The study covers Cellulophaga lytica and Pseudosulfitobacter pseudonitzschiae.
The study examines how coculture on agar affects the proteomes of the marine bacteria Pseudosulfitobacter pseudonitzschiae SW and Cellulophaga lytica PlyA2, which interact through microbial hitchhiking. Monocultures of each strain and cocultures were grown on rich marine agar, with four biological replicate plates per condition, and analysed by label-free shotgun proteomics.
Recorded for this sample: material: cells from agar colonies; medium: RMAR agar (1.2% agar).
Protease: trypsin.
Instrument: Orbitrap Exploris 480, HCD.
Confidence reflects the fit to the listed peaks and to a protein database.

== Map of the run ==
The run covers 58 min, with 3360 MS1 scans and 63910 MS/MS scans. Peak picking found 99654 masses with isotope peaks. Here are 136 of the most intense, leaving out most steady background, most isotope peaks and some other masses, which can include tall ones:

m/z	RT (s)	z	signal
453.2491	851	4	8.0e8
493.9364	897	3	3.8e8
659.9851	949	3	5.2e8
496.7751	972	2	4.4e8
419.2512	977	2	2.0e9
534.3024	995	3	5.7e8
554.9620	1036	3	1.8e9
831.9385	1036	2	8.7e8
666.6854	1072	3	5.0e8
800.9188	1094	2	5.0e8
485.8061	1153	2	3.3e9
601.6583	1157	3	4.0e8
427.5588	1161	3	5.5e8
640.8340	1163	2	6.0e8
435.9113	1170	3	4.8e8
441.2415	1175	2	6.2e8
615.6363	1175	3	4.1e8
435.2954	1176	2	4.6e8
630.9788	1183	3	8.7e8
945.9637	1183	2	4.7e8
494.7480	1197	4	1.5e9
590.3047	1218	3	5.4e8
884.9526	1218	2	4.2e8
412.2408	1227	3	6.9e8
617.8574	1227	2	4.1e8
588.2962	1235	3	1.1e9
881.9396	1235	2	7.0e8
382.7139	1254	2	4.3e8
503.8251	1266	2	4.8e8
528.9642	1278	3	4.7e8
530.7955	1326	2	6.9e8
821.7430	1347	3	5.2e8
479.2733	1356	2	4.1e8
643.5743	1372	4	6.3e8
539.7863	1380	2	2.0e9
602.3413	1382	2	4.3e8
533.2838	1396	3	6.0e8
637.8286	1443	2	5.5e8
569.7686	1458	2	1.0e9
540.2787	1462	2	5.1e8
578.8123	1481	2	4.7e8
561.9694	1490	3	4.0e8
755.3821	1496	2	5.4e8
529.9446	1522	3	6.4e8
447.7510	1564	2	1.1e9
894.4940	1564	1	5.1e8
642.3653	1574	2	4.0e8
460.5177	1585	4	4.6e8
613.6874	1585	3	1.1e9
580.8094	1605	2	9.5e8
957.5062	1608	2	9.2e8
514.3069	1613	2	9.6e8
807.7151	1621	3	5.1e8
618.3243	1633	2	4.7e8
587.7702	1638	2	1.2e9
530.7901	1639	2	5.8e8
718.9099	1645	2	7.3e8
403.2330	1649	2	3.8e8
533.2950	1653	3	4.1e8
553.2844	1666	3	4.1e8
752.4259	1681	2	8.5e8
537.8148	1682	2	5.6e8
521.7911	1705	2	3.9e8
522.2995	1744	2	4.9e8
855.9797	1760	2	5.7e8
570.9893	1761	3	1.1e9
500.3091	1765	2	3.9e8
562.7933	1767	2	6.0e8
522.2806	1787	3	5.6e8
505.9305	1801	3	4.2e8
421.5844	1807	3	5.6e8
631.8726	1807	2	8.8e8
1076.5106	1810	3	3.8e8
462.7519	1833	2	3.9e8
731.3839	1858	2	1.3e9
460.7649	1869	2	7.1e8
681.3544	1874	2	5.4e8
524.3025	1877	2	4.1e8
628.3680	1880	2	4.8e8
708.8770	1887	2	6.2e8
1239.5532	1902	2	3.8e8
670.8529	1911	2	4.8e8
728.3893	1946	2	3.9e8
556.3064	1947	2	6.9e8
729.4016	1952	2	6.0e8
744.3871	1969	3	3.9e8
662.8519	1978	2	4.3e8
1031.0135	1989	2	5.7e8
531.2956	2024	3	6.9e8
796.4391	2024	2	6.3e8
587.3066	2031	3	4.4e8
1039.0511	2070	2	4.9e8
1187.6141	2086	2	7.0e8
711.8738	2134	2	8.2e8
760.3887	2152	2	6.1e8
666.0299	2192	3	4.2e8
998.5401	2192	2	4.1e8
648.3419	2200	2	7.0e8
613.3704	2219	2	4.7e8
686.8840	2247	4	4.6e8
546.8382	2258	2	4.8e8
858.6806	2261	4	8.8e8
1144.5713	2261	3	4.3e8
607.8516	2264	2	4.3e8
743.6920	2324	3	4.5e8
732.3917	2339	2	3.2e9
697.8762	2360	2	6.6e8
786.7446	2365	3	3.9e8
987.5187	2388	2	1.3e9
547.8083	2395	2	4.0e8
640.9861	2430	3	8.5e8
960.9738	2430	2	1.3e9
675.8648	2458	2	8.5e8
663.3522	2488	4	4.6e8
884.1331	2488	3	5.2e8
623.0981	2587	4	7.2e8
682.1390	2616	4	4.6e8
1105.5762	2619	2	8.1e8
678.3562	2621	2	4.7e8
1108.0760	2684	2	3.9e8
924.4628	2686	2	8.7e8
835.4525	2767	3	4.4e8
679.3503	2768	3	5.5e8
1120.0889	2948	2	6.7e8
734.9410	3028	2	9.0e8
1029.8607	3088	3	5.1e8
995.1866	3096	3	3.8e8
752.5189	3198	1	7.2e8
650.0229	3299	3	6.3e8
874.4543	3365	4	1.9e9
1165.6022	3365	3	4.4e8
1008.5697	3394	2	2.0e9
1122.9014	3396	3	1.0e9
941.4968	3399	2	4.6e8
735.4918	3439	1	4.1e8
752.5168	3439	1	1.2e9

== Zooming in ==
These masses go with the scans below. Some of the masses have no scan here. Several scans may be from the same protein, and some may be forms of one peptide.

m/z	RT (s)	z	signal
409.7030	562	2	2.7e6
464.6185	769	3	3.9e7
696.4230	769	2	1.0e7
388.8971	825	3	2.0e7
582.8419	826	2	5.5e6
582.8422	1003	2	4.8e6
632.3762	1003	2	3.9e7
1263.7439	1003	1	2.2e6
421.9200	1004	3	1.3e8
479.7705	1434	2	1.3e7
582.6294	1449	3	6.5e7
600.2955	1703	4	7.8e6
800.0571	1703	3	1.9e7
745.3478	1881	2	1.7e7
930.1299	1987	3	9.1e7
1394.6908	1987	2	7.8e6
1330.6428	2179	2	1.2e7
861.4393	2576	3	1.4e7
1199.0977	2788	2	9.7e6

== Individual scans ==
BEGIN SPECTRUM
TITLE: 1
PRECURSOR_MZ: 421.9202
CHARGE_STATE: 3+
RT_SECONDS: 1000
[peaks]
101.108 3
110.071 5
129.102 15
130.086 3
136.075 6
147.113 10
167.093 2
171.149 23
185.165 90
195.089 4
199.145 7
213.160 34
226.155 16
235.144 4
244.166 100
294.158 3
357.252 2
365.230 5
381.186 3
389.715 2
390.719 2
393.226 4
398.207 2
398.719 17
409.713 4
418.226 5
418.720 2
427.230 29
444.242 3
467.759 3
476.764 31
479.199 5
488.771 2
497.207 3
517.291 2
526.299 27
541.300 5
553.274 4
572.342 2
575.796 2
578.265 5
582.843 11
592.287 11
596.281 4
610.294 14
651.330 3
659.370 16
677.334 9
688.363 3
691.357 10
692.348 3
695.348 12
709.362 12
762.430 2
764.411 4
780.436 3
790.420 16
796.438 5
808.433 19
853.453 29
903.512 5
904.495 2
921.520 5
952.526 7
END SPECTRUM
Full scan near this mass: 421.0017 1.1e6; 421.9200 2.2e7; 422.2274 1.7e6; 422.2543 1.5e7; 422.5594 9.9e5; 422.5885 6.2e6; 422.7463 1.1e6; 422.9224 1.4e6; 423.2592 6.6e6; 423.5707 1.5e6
Leading candidate: VLVVGHSNTIPK
Confidence: 0.99
From: Phosphoglycerate mutase (Celly_2650, F0R9X2)
Annotated peaks:
imm. K: 101.108
imm. H: 110.071
y1-H2O: 129.102
y1-NH3: 130.086
y1: 147.113
internal GH-CO: 167.093
internal VV-CO: 171.149
a2: 185.165
internal GH: 195.089
internal VV: 199.145
b2: 213.160
y2-H2O: 226.155
y2: 244.166
internal VGH: 294.158
y3: 357.252
internal VGHS: 381.186
y7-H2O²⁺: 389.715
internal VVGH: 393.226
y7²⁺: 398.719
y8-H2O²⁺: 418.226
y8-NH3²⁺: 418.720
y8²⁺: 427.230
y9-H2O²⁺: 467.759
y9²⁺: 476.764
y10-H2O²⁺: 517.291
y10²⁺: 526.299
y5: 572.342
y11²⁺: 582.843
y6: 659.370
y7: 796.438
y8: 853.453
y9: 952.526

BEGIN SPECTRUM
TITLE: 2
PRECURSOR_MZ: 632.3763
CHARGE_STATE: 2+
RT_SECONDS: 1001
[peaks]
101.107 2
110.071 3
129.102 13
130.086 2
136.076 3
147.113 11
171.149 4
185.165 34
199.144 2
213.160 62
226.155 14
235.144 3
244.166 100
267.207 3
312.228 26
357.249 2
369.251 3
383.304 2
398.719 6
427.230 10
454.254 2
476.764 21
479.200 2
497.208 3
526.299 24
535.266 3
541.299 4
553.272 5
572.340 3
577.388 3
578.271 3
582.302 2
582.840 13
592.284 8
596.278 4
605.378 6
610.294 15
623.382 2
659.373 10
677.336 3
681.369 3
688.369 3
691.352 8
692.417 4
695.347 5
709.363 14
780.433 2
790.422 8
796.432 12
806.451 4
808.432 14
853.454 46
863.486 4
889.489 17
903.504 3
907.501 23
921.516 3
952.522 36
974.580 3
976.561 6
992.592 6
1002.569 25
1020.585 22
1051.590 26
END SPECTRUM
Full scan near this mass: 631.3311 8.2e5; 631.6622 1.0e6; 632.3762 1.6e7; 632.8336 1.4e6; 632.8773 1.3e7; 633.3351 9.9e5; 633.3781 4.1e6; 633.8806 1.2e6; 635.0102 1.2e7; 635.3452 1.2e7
The same neutral mass as scan 1, at another charge and at about the same time. Recurring here: that scan's y7, y7²⁺, y8, y8²⁺, y9, y9²⁺, y10²⁺ and y11²⁺.
Leading candidate: VLVVGHSNTIPK
Confidence: 0.99
From: Phosphoglycerate mutase (Celly_2650, F0R9X2)
Annotated peaks:
imm. K: 101.107
imm. H: 110.071
y1-H2O: 129.102
y1-NH3: 130.086
y1: 147.113
internal VV-CO: 171.149
a2: 185.165
internal VV: 199.144
b2: 213.160
y2-H2O: 226.155
y2: 244.166
b3: 312.228
y3: 357.249
internal LVVG: 369.251
y7²⁺: 398.719
y8²⁺: 427.230
b9²⁺: 454.254
y9²⁺: 476.764
y10²⁺: 526.299
y5: 572.340
y11²⁺: 582.840
b6: 605.378
y6: 659.373
y7: 796.432
b8: 806.451
y8: 853.454
b9-H2O: 889.489
b9: 907.501
y9: 952.522
a10: 992.592
b10-H2O: 1002.569
b10: 1020.585
y10: 1051.590

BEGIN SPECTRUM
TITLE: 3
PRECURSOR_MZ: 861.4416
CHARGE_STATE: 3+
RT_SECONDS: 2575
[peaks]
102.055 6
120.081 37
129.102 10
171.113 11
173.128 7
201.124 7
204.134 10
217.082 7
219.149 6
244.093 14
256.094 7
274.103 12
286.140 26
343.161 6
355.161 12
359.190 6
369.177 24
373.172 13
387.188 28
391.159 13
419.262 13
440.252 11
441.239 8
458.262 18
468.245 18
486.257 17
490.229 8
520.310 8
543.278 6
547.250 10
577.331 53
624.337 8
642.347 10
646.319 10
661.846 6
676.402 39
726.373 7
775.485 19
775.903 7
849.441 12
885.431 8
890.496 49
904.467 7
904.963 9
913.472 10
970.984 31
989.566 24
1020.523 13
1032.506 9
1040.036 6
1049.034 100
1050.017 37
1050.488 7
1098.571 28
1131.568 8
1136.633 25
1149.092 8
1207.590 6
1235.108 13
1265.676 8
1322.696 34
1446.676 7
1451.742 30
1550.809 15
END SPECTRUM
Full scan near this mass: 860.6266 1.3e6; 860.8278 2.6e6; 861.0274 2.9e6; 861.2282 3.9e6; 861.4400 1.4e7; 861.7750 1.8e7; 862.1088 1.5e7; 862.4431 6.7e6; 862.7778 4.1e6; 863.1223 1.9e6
Leading candidate: LGDTVGVDQFVEGEFVDVVGTSKGK
Confidence: 0.99
From: Large ribosomal subunit protein uL3 (rplC, F0REZ2)
Annotated peaks:
imm. E: 102.055
imm. F: 120.081
y1-H2O: 129.102
b2: 171.113
internal TV-CO: 173.128
internal TV: 201.124
y2: 204.134
internal DT: 217.082
internal DQ: 244.093
internal GDT-H2O: 256.094
internal GDT: 274.103
b3: 286.140
internal VDQ: 343.161
a4: 359.190
b4-H2O: 369.177
internal GDTV: 373.172
b4: 387.188
internal DQF: 391.159
y4: 419.262
a5: 458.262
b5-H2O: 468.245
b5: 486.257
internal VDQF: 490.229
y5: 520.310
b6: 543.278
y6: 577.331
b7-H2O: 624.337
b7: 642.347
y13²⁺: 661.846
y7: 676.402
y14²⁺: 726.373
y15²⁺: 775.903
y16²⁺: 849.441
b9: 885.431
y9: 890.496
y17-H2O²⁺: 904.467
y17-NH3²⁺: 904.963
y17²⁺: 913.472
y18²⁺: 970.984
y10: 989.566
y19²⁺: 1020.523
b10: 1032.506
y20²⁺: 1049.034
y21²⁺: 1098.571
b11: 1131.568
y11: 1136.633
y22²⁺: 1149.092
y24²⁺: 1235.108
y12: 1265.676
y13: 1322.696
b14: 1446.676
y14: 1451.742
y15: 1550.809

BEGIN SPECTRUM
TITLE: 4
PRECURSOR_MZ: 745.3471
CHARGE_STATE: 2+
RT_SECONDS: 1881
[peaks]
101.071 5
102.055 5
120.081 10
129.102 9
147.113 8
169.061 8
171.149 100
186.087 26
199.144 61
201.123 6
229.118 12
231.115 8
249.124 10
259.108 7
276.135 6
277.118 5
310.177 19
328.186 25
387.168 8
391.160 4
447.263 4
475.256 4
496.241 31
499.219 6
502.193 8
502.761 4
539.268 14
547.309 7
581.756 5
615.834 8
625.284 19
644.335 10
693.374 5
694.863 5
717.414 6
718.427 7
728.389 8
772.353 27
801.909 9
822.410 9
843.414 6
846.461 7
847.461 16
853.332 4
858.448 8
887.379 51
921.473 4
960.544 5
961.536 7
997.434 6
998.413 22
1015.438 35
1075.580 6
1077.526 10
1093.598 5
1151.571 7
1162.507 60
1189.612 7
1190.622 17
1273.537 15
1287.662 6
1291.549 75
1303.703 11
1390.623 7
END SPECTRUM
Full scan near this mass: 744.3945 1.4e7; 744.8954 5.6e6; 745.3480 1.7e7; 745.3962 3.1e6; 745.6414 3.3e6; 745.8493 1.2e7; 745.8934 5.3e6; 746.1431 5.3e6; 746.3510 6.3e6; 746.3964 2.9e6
Leading candidate: VVEFQDFEGEYK
Confidence: 0.99
From: Large ribosomal subunit protein uL3 (rplC, F0REZ2)
Annotated peaks:
imm. Q: 101.071
imm. E: 102.055
imm. F: 120.081
y1-H2O: 129.102
y1: 147.113
a2: 171.149
b2: 199.144
internal VE-CO: 201.123
internal VE: 229.118
internal EF-CO: 249.124
internal EF-H2O: 259.108
internal FQ: 276.135
internal EF: 277.118
y2: 310.177
b3: 328.186
internal FQD: 391.160
a4: 447.263
b4: 475.256
y4: 496.241
y8-H2O²⁺: 499.219
y9²⁺: 581.756
y5: 625.284
y6: 772.353
y7: 887.379
y8-H2O: 997.434
y8-NH3: 998.413
y8: 1015.438
y9: 1162.507
y10-H2O: 1273.537
y10: 1291.549
y11: 1390.623

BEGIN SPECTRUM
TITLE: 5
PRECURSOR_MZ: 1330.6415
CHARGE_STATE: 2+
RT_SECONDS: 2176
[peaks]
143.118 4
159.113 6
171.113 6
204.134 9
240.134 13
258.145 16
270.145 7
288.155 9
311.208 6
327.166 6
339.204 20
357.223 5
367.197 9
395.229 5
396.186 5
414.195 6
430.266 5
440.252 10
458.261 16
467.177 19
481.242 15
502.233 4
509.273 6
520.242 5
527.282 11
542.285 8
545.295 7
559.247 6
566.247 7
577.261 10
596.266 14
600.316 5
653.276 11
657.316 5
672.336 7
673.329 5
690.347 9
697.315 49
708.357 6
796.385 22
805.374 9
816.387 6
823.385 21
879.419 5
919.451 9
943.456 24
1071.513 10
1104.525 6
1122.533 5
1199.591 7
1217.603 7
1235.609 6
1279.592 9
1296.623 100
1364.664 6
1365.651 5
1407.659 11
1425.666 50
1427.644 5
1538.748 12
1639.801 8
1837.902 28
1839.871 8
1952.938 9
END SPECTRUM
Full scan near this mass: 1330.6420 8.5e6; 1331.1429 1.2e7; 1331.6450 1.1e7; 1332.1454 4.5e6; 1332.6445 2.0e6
Leading candidate: GISVTSYDPTTIEPQQFVTDNYGK
Confidence: 0.99
From: Phosphoglycerate mutase (Celly_2650, F0R9X2)
Annotated peaks:
a2: 143.118
b2: 171.113
y2: 204.134
b3-H2O: 240.134
b3: 258.145
internal SVT-H2O: 270.145
internal SVT: 288.155
b4-H2O: 339.204
y3: 367.197
a5: 430.266
b5-H2O: 440.252
b5: 458.261
internal TSYD: 467.177
y4: 481.242
b6-H2O: 527.282
internal PTTIE: 542.285
b6: 545.295
y5: 596.266
internal PQQFV: 600.316
b7-H2O: 690.347
y6: 697.315
b7: 708.357
y7: 796.385
b8-H2O: 805.374
b8: 823.385
y16²⁺: 919.451
y8: 943.456
y9: 1071.513
b11-H2O: 1104.525
b11: 1122.533
b12-H2O: 1217.603
b12: 1235.609
y11-NH3: 1279.592
y11: 1296.623
b13: 1364.664
y12-H2O: 1407.659
y12: 1425.666
y13: 1538.748
y14: 1639.801
y16: 1837.902
y17: 1952.938

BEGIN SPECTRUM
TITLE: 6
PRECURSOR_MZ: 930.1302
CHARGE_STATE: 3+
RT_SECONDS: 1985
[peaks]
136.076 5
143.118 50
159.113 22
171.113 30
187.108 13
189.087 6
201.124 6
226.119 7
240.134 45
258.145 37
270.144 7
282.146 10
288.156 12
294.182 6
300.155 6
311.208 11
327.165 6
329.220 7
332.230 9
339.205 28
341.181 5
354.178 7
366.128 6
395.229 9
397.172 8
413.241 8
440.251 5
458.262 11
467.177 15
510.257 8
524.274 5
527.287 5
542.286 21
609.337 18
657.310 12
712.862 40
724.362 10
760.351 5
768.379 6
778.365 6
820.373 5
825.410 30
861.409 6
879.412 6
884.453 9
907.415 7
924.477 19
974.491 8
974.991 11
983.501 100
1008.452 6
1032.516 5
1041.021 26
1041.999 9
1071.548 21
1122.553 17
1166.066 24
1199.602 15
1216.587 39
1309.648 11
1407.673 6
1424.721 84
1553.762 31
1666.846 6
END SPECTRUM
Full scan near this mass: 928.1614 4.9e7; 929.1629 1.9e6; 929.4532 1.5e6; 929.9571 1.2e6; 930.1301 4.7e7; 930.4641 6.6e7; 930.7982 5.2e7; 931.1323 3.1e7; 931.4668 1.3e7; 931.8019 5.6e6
Compared with scan 5, this peptide measures about 128.10 Da heavier. Shared peaks include that scan's b2, b3 and b5. Shifted by that mass: that scan's y2 to 332.230 (y3 here), y4 to 609.337 (y5 here), y5 to 724.362 (y6 here), y6 to 825.410 (y7 here), y7 to 924.477 (y8 here).
Leading candidate: GISVTSYDPTTIEPQQFVTDNYGKK
Confidence: 0.99
From: Phosphoglycerate mutase (Celly_2650, F0R9X2)
Annotated peaks:
imm. Y: 136.076
a2: 143.118
internal SV-CO: 159.113
b2: 171.113
internal SV: 187.108
internal TS: 189.087
internal IS: 201.124
internal PQ: 226.119
b3-H2O: 240.134
b3: 258.145
internal SVT-H2O: 270.144
internal PTT-H2O: 282.146
internal SVT: 288.156
internal PTT: 300.155
y3: 332.230
b4-H2O: 339.205
internal PQQ: 354.178
internal SYD: 366.128
internal PTTI: 413.241
b5-H2O: 440.251
b5: 458.262
internal TSYD: 467.177
b6-H2O: 527.287
internal PTTIE: 542.286
y5: 609.337
y12²⁺: 712.862
y6: 724.362
y13-H2O²⁺: 768.379
y7: 825.410
y15²⁺: 884.453
y8: 924.477
y17-H2O²⁺: 974.491
y17-NH3²⁺: 974.991
y17²⁺: 983.501
y18²⁺: 1041.021
y9: 1071.548
y20²⁺: 1166.066
y10: 1199.602
y21²⁺: 1216.587
y23²⁺: 1309.648
y12: 1424.721
y13: 1553.762
y14: 1666.846

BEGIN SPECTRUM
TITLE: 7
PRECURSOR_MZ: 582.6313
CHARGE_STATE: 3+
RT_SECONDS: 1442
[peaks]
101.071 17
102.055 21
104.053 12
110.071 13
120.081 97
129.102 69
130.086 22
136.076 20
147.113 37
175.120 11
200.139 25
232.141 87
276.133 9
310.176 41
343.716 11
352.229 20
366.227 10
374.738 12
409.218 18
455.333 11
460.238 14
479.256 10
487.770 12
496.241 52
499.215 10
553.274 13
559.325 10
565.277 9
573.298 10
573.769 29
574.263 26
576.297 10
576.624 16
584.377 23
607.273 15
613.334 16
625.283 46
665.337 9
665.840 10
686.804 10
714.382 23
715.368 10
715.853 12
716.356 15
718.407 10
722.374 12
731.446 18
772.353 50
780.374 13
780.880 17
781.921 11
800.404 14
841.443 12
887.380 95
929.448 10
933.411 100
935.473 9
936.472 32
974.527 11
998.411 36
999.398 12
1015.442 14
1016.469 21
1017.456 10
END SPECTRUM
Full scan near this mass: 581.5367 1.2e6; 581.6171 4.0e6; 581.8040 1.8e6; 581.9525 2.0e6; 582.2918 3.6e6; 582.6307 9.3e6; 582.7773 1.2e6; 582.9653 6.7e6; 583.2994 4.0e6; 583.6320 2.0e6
Relative to scan 4, this peptide measures about 256.19 Da heavier. Recurring here: scan 4's y1, y2, y4, y5, y6, y7 and y8. Shifted by that mass: that scan's b2 to 455.333 (b4 here), b3 to 584.377 (b5 here), b4 to 731.446 (b6 here).
Leading candidate: KKVVEFQDFEGEYK
Confidence: 0.99
From: Large ribosomal subunit protein uL3 (rplC, F0REZ2)
Annotated peaks:
imm. Q: 101.071
imm. E: 102.055
imm. F: 120.081
b2²⁺: 129.102
y1-NH3: 130.086
imm. Y: 136.076
y1: 147.113
internal FQ: 276.133
y2: 310.176
b6²⁺: 366.227
b4: 455.333
b8-NH3²⁺: 479.256
b8²⁺: 487.770
y4: 496.241
y8-H2O²⁺: 499.215
precursor-H2O³⁺: 576.624
b5: 584.377
y5-H2O: 607.273
y5: 625.283
y11-H2O²⁺: 686.804
b6: 731.446
y6: 772.353
y7: 887.380
b8: 974.527
y8-NH3: 998.411
y8: 1015.442

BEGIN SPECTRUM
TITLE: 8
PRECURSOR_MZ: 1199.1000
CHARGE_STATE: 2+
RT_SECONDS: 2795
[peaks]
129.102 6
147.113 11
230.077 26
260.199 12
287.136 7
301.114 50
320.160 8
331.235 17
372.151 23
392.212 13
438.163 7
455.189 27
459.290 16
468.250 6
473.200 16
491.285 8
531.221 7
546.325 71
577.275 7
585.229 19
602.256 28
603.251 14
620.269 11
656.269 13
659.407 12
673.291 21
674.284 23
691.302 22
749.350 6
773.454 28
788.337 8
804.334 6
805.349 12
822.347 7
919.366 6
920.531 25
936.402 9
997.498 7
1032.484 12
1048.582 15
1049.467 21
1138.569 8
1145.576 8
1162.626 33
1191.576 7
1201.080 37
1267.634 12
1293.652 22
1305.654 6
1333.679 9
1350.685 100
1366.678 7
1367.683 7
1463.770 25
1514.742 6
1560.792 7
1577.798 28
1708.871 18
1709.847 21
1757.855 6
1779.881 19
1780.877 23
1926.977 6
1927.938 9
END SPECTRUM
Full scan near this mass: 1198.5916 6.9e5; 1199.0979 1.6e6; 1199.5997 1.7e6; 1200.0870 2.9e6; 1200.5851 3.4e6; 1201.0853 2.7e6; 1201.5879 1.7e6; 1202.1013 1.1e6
Compared with scan 3, this peptide measures about 185.12 Da lighter. The peaks in common include that scan's b10. Shifted by that mass: that scan's y6 to 392.212 (y4 here), y7 to 491.285 (y5 here).
Leading candidate: LGDTVGVDQFVEGEFVDVVGTSK
Confidence: 0.60
Close rivals: something else (0.40)
From: Large ribosomal subunit protein uL3 (rplC, F0REZ2), if the peptide is right
Annotated peaks:
y1-H2O: 129.102
y1: 147.113
y4: 392.212
b5-H2O: 468.250
y5: 491.285
y19-NH3²⁺: 997.498
b10: 1032.484

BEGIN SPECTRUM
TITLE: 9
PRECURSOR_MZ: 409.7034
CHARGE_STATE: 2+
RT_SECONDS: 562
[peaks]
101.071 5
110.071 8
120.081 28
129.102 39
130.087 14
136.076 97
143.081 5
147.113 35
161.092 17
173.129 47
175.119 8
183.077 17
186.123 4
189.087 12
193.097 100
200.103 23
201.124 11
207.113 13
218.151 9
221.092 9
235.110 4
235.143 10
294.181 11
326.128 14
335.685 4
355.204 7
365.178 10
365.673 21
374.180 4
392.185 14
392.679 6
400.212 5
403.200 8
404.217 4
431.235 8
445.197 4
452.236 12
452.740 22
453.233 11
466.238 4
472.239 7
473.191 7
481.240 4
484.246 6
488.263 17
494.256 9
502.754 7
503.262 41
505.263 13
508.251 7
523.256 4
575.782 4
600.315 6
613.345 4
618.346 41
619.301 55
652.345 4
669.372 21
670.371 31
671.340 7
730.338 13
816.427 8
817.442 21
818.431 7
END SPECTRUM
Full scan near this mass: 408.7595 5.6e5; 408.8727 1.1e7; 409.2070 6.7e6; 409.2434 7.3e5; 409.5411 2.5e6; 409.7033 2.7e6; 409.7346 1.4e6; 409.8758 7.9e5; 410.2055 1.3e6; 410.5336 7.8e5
Leading candidate: AQMGHFK
Confidence: 0.99
From: Large ribosomal subunit protein uL3 (rplC, F0REZ2)
Annotated peaks:
imm. Q: 101.071
imm. H: 110.071
imm. F: 120.081
y1-H2O: 129.102
y1-NH3: 130.087
y1: 147.113
b2-NH3: 183.077
b2: 200.103
y2: 294.181
internal MGH: 326.128
y6-NH3²⁺: 365.673
y6²⁺: 374.180
y3: 431.235
y4: 488.263
y5: 619.301
y6-NH3: 730.338

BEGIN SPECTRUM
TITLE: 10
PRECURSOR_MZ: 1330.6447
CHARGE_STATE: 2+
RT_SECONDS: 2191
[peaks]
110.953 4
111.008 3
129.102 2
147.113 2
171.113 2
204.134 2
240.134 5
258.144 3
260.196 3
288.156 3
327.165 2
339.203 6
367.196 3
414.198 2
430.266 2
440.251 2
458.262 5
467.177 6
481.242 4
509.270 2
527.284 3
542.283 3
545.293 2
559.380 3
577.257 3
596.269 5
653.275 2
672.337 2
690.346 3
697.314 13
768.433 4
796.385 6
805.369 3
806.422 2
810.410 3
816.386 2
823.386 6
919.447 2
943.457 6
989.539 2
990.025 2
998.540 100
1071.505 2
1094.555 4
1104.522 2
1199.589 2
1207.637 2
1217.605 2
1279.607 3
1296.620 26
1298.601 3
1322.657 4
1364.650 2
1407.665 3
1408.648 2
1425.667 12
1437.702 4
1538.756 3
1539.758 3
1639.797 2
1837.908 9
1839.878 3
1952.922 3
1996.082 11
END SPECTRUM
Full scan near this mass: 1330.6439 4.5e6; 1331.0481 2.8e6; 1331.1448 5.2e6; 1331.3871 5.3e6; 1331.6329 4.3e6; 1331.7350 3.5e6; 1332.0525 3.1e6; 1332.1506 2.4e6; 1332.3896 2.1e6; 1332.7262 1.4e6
Same precursor as scan 5 and at about the same time. Shared peaks include scan 5's y9, y11, y12, y13, y14, y16, y16²⁺ and y17.
Leading candidate: GISVTSYDPTTIEPQQFVTDNYGK
Confidence: 0.99
From: Phosphoglycerate mutase (Celly_2650, F0R9X2)
Annotated peaks:
y1-H2O: 129.102
y1: 147.113
b2: 171.113
y2: 204.134
b3-H2O: 240.134
b3: 258.144
internal SVT: 288.156
b4-H2O: 339.203
y3: 367.196
a5: 430.266
b5-H2O: 440.251
b5: 458.262
internal TSYD: 467.177
y4: 481.242
b6-H2O: 527.284
internal PTTIE: 542.283
b6: 545.293
y5: 596.269
b7-H2O: 690.346
y6: 697.314
y7: 796.385
b8-H2O: 805.369
b8: 823.386
y16²⁺: 919.447
y8: 943.457
y9: 1071.505
b11-H2O: 1104.522
b12-H2O: 1217.605
y11-NH3: 1279.607
y11: 1296.620
b13: 1364.650
y12-H2O: 1407.665
y12-NH3: 1408.648
y12: 1425.667
y13: 1538.756
y13 iso1: 1539.758
y14: 1639.797
y16: 1837.908
y17: 1952.922

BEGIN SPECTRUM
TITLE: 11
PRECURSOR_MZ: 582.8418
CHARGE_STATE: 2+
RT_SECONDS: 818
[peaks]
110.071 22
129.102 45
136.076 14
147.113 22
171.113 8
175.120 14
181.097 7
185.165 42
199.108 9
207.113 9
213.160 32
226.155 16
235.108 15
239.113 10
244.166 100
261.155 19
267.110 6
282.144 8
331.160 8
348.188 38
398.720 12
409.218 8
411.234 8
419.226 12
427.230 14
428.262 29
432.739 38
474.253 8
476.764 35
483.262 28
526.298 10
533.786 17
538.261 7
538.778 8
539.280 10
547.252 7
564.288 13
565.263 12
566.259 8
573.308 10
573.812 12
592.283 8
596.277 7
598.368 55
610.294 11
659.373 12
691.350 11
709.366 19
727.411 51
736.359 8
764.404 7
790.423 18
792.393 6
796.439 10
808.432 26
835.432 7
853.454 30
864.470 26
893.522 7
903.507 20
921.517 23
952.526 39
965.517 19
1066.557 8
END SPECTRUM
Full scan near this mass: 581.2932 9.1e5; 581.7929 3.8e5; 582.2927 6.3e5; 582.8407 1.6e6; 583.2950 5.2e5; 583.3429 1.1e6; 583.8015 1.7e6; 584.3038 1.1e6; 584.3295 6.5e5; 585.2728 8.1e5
Compared with scan 2, this peptide measures about 99.07 Da lighter. The peaks in common include that scan's y6, y7, y7²⁺, y8, y8²⁺, y9, y9²⁺ and y10²⁺. Shifted by that mass: scan 2's b3 to 213.160 (b2 here), b9 to 808.432 (b8 here), b10 to 921.517 (b9 here).
Leading candidate: LVVGHSNTIPK
Confidence: 0.99
From: Phosphoglycerate mutase (Celly_2650, F0R9X2)
Annotated peaks:
imm. H: 110.071
y1-H2O: 129.102
y1: 147.113
a2: 185.165
b2: 213.160
y2-H2O: 226.155
y2: 244.166
y7²⁺: 398.720
y8²⁺: 427.230
y9²⁺: 476.764
y10²⁺: 526.298
y6: 659.373
b8-H2O: 790.423
y7: 796.439
b8: 808.432
y8: 853.454
a9: 893.522
b9-H2O: 903.507
b9: 921.517
y9: 952.526

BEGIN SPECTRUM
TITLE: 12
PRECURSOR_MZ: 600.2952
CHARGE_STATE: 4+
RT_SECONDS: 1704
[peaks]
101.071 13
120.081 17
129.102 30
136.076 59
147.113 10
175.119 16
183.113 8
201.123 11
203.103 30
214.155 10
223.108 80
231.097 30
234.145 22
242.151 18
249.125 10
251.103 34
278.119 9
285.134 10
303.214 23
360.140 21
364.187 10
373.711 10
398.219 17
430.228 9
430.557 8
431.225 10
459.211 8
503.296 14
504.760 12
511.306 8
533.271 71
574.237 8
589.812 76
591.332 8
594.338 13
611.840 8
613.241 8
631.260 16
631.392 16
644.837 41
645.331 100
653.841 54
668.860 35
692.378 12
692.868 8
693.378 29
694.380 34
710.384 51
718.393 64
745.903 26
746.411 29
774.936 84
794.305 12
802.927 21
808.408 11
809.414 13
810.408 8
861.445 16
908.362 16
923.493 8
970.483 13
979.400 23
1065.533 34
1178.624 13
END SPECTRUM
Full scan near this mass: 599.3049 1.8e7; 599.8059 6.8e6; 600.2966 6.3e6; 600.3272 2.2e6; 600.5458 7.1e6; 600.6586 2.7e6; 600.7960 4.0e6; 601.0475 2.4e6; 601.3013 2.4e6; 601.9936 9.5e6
Leading candidate: TEEVDGYNALQLGFDDKAEKR
Confidence: 0.99
From: Large ribosomal subunit protein uL3 (rplC, F0REZ2)
Annotated peaks:
imm. Q: 101.071
imm. F: 120.081
imm. Y: 136.076
y1: 175.119
a2: 203.103
internal LQ-CO: 214.155
b2: 231.097
internal LQ: 242.151
y2: 303.214
b3: 360.140
y6²⁺: 373.711
y7²⁺: 431.225
b4: 459.211
y4: 503.296
y8²⁺: 504.760
y9²⁺: 533.271
b5: 574.237
y10²⁺: 589.812
b6-H2O: 613.241
b6: 631.260
y5: 631.392
y11-H2O²⁺: 644.837
y11-NH3²⁺: 645.331
y11²⁺: 653.841
y12²⁺: 710.384
y13²⁺: 745.903
y6: 746.411
y14²⁺: 802.927
y7: 861.445
b8: 908.362
y17²⁺: 970.483
b9: 979.400
y9: 1065.533
y10: 1178.624

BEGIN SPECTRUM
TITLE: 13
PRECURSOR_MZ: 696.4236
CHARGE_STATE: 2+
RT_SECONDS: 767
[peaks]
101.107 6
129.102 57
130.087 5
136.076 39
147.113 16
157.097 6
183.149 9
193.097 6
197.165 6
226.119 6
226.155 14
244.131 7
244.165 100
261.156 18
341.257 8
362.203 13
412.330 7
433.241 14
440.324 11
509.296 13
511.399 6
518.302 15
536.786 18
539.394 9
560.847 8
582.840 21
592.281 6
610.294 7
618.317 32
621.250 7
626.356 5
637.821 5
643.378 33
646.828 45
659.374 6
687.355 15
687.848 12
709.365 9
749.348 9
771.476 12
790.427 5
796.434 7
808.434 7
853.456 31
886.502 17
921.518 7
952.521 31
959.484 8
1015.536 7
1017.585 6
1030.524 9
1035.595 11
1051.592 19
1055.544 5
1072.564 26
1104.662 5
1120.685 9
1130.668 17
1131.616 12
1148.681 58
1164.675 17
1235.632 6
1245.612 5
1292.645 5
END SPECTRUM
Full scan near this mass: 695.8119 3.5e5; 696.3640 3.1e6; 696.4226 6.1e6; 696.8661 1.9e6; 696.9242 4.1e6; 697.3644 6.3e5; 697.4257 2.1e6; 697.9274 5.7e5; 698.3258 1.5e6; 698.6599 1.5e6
Against scan 1, this peptide measures about 128.09 Da heavier. Shared peaks include scan 1's y1, y2, y6, y7, y8, y9 and y11²⁺. Moved by the same mass: scan 1's b2 to 341.257 (b3 here).
Leading candidate: KVLVVGHSNTIPK
Confidence: 0.99
From: Phosphoglycerate mutase (Celly_2650, F0R9X2)
Annotated peaks:
a1: 101.107
y1-H2O: 129.102
y1-NH3: 130.087
y1: 147.113
internal VG: 157.097
y2-H2O: 226.155
y2: 244.165
b3: 341.257
a4: 412.330
b4: 440.324
b10-H2O²⁺: 509.296
a5: 511.399
b10²⁺: 518.302
b5: 539.394
y11²⁺: 582.840
y6: 659.374
y7: 796.434
y8: 853.456
y9: 952.521
b10-H2O: 1017.585
b10: 1035.595
y10: 1051.592
a11: 1120.685
b11-H2O: 1130.668
b11: 1148.681
y11: 1164.675

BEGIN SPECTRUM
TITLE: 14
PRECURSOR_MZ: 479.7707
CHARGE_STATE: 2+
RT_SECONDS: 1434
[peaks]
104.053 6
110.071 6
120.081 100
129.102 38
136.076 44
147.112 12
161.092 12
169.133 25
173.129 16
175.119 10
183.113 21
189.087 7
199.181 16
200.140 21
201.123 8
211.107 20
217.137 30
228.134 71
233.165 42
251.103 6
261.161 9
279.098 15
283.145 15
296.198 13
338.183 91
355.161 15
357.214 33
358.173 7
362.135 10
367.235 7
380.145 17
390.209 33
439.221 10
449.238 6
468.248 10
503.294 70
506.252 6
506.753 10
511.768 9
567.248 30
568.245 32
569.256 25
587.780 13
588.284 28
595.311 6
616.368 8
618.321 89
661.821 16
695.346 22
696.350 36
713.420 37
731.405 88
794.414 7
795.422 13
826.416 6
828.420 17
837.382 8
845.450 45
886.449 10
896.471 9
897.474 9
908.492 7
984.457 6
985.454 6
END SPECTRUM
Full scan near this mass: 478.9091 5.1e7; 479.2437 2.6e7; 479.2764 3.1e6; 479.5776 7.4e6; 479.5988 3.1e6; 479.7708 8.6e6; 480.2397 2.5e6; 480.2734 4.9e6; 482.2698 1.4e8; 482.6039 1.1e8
Leading candidate: LNLDISRQ
Confidence: 0.99
From: Phosphoglycerate mutase (Celly_2650, F0R9X2)
Annotated peaks:
a2: 200.140
b2-NH3: 211.107
b2: 228.134
y3: 390.209
b4-NH3: 439.221
y4: 503.294
y5: 618.321
y6: 731.405
y7-NH3: 828.420
y7: 845.450

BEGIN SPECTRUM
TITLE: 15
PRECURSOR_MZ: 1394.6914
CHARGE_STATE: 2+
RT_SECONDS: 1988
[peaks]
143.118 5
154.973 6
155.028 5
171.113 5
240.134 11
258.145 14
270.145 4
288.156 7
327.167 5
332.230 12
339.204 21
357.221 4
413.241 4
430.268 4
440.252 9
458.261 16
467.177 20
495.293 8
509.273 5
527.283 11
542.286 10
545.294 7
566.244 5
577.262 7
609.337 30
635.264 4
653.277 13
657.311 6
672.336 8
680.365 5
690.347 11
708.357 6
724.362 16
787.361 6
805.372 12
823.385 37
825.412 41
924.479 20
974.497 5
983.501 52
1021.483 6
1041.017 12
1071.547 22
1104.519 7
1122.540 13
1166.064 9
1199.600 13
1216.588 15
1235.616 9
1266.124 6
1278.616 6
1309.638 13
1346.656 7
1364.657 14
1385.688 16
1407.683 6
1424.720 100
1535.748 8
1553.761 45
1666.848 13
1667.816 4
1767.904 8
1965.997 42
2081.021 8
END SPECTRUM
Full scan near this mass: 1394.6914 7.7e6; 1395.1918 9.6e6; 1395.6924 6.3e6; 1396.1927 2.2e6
Same neutral mass as scan 6, in a different charge state and at about the same time. Recurring here: scan 6's y12, y13, y14, y17²⁺, y18²⁺, y20²⁺, y21²⁺ and y23²⁺.
Leading candidate: GISVTSYDPTTIEPQQFVTDNYGKK
Confidence: 0.99
From: Phosphoglycerate mutase (Celly_2650, F0R9X2)
Annotated peaks:
a2: 143.118
b2: 171.113
b3-H2O: 240.134
b3: 258.145
internal SVT-H2O: 270.145
internal SVT: 288.156
y3: 332.230
b4-H2O: 339.204
internal PTTI: 413.241
a5: 430.268
b5-H2O: 440.252
b5: 458.261
internal TSYD: 467.177
y4: 495.293
b6-H2O: 527.283
internal PTTIE: 542.286
b6: 545.294
y5: 609.337
a7: 680.365
b7-H2O: 690.347
b7: 708.357
y6: 724.362
b8-H2O: 805.372
b8: 823.385
y7: 825.412
y8: 924.479
y17-H2O²⁺: 974.497
y17²⁺: 983.501
b10: 1021.483
y18²⁺: 1041.017
y9: 1071.547
b11-H2O: 1104.519
b11: 1122.540
y20²⁺: 1166.064
y10: 1199.600
y21²⁺: 1216.588
b12: 1235.616
y22²⁺: 1266.124
y23²⁺: 1309.638
b13-H2O: 1346.656
b13: 1364.657
precursor-H2O²⁺: 1385.688
y12-NH3: 1407.683
y12: 1424.720
y13-H2O: 1535.748
y13: 1553.761
y14: 1666.848
y15: 1767.904
y17: 1965.997
y18: 2081.021

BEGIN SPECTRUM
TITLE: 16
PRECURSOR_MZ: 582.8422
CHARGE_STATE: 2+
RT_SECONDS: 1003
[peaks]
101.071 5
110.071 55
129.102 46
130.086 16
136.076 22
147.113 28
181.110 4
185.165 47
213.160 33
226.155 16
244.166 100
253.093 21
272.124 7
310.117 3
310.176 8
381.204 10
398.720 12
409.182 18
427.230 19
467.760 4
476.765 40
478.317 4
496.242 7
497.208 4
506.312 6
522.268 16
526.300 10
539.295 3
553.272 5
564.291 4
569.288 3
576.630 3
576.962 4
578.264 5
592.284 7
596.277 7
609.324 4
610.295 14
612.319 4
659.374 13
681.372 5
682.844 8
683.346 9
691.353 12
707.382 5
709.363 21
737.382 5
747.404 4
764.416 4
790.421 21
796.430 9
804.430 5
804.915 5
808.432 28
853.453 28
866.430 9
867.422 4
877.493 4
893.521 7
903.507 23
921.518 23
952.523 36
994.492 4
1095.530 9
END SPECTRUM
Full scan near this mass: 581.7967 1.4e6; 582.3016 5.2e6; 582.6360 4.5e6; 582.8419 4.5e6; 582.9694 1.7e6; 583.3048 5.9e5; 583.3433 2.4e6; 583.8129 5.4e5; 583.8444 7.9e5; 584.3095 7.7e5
Same precursor as scan 11, but 3 min later. The peaks in common include that scan's y6, y7, y7²⁺, y8, y8²⁺, y9, y9²⁺ and y10²⁺.
Leading candidate: LVVGHSNTIPK
Confidence: 0.99
From: Phosphoglycerate mutase (Celly_2650, F0R9X2)
Annotated peaks:
imm. H: 110.071
y1-H2O: 129.102
y1-NH3: 130.086
y1: 147.113
a2: 185.165
b2: 213.160
y2-H2O: 226.155
y2: 244.166
y7²⁺: 398.720
y8²⁺: 427.230
y9-H2O²⁺: 467.760
y9²⁺: 476.765
a5: 478.317
b5: 506.312
y10²⁺: 526.300
y6: 659.374
b7: 707.382
b8-H2O: 790.421
y7: 796.430
b8: 808.432
y8: 853.453
a9: 893.521
b9-H2O: 903.507
b9: 921.518
y9: 952.523

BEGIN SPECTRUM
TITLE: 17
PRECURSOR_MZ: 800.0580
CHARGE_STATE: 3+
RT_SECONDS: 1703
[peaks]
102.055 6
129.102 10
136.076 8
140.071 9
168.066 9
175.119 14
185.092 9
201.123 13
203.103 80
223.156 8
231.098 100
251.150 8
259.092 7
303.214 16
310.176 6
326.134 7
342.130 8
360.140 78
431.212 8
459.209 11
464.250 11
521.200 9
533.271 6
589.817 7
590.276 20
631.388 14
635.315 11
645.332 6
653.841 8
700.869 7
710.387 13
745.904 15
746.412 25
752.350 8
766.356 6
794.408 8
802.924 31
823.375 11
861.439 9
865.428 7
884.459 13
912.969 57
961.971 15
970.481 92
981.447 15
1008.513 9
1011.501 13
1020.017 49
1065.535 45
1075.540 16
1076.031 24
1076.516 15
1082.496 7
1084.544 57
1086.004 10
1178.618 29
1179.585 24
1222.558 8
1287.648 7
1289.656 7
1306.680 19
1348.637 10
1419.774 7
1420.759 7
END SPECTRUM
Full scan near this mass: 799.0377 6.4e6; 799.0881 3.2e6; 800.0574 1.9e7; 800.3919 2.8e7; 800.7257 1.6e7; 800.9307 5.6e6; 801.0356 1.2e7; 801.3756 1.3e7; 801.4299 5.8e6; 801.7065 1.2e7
The same neutral mass as scan 12, at another charge and at about the same time. Recurring here: that scan's y9²⁺, y10, y10²⁺, y11²⁺, y12²⁺, y13²⁺, y14²⁺ and y17²⁺.
Leading candidate: TEEVDGYNALQLGFDDKAEKR
Confidence: 0.99
From: Large ribosomal subunit protein uL3 (rplC, F0REZ2)
Annotated peaks:
imm. E: 102.055
imm. Y: 136.076
y1: 175.119
a2: 203.103
b2: 231.098
internal EE: 259.092
y2: 303.214
b3-H2O: 342.130
b3: 360.140
a4: 431.212
b4: 459.209
y9²⁺: 533.271
y10²⁺: 589.817
y5: 631.388
y11-NH3²⁺: 645.332
y11²⁺: 653.841
y12²⁺: 710.387
y13²⁺: 745.904
y6: 746.412
y14-NH3²⁺: 794.408
y14²⁺: 802.924
y7: 861.439
y15²⁺: 884.459
y16²⁺: 912.969
y17-NH3²⁺: 961.971
y17²⁺: 970.481
y8: 1008.513
y18-NH3²⁺: 1011.501
y18²⁺: 1020.017
y9: 1065.535
y19-H2O²⁺: 1075.540
y19-NH3²⁺: 1076.031
y19²⁺: 1084.544
y10: 1178.618
y11-NH3: 1289.656
y11: 1306.680
y12: 1419.774
Further peaks fit a co-eluting peptide: VMKDFMIQGGDPTGTGMGNPGYK (3+, m/z 801.04): y2 310.176, y4 464.250, y6 635.315, b6 752.350, y7 766.356, y8 823.375, b7 865.428, y10 981.447, y11 1082.496, b11 1222.558

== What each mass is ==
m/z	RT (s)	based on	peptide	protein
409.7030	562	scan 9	AQMGHFK	rplC
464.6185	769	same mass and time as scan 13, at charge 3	KVLVVGHSNTIPK	Phosphoglycerate mutase (F0R9X2)
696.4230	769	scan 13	KVLVVGHSNTIPK	Phosphoglycerate mutase (F0R9X2)
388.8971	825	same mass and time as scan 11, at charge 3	LVVGHSNTIPK	Phosphoglycerate mutase (F0R9X2)
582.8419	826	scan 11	LVVGHSNTIPK	Phosphoglycerate mutase (F0R9X2)
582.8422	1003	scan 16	LVVGHSNTIPK	Phosphoglycerate mutase (F0R9X2)
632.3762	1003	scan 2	VLVVGHSNTIPK	Phosphoglycerate mutase (F0R9X2)
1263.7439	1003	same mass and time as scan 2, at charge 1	VLVVGHSNTIPK	Phosphoglycerate mutase (F0R9X2)
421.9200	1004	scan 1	VLVVGHSNTIPK	Phosphoglycerate mutase (F0R9X2)
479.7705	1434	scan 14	LNLDISRQ	Phosphoglycerate mutase (F0R9X2)
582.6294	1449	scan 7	KKVVEFQDFEGEYK	rplC
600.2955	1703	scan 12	TEEVDGYNALQLGFDDKAEKR	rplC
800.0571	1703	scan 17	TEEVDGYNALQLGFDDKAEKR	rplC
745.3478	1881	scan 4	VVEFQDFEGEYK	rplC
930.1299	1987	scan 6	GISVTSYDPTTIEPQQFVTDNYGKK	Phosphoglycerate mutase (F0R9X2)
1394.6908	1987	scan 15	GISVTSYDPTTIEPQQFVTDNYGKK	Phosphoglycerate mutase (F0R9X2)
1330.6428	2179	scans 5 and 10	GISVTSYDPTTIEPQQFVTDNYGK	Phosphoglycerate mutase (F0R9X2)
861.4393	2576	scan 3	LGDTVGVDQFVEGEFVDVVGTSKGK	rplC
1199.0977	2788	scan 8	LGDTVGVDQFVEGEFVDVVGTSK (uncertain)	rplC, if the peptide is right

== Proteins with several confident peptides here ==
- Scans 1, 2, 5, 6, 10, 11, 13, 14, 15 and 16: 6 peptides of Phosphoglycerate mutase (Celly_2650, F0R9X2). These scans cover residues 101-137 and 174-181 of its 181 residues.
- Scans 3, 4, 7, 9, 12 and 17: 5 peptides of Large ribosomal subunit protein uL3 (rplC, F0REZ2). These scans cover residues 39-59, 63-69 and 77-115 of its 205 residues. Scan 8 may belong here too.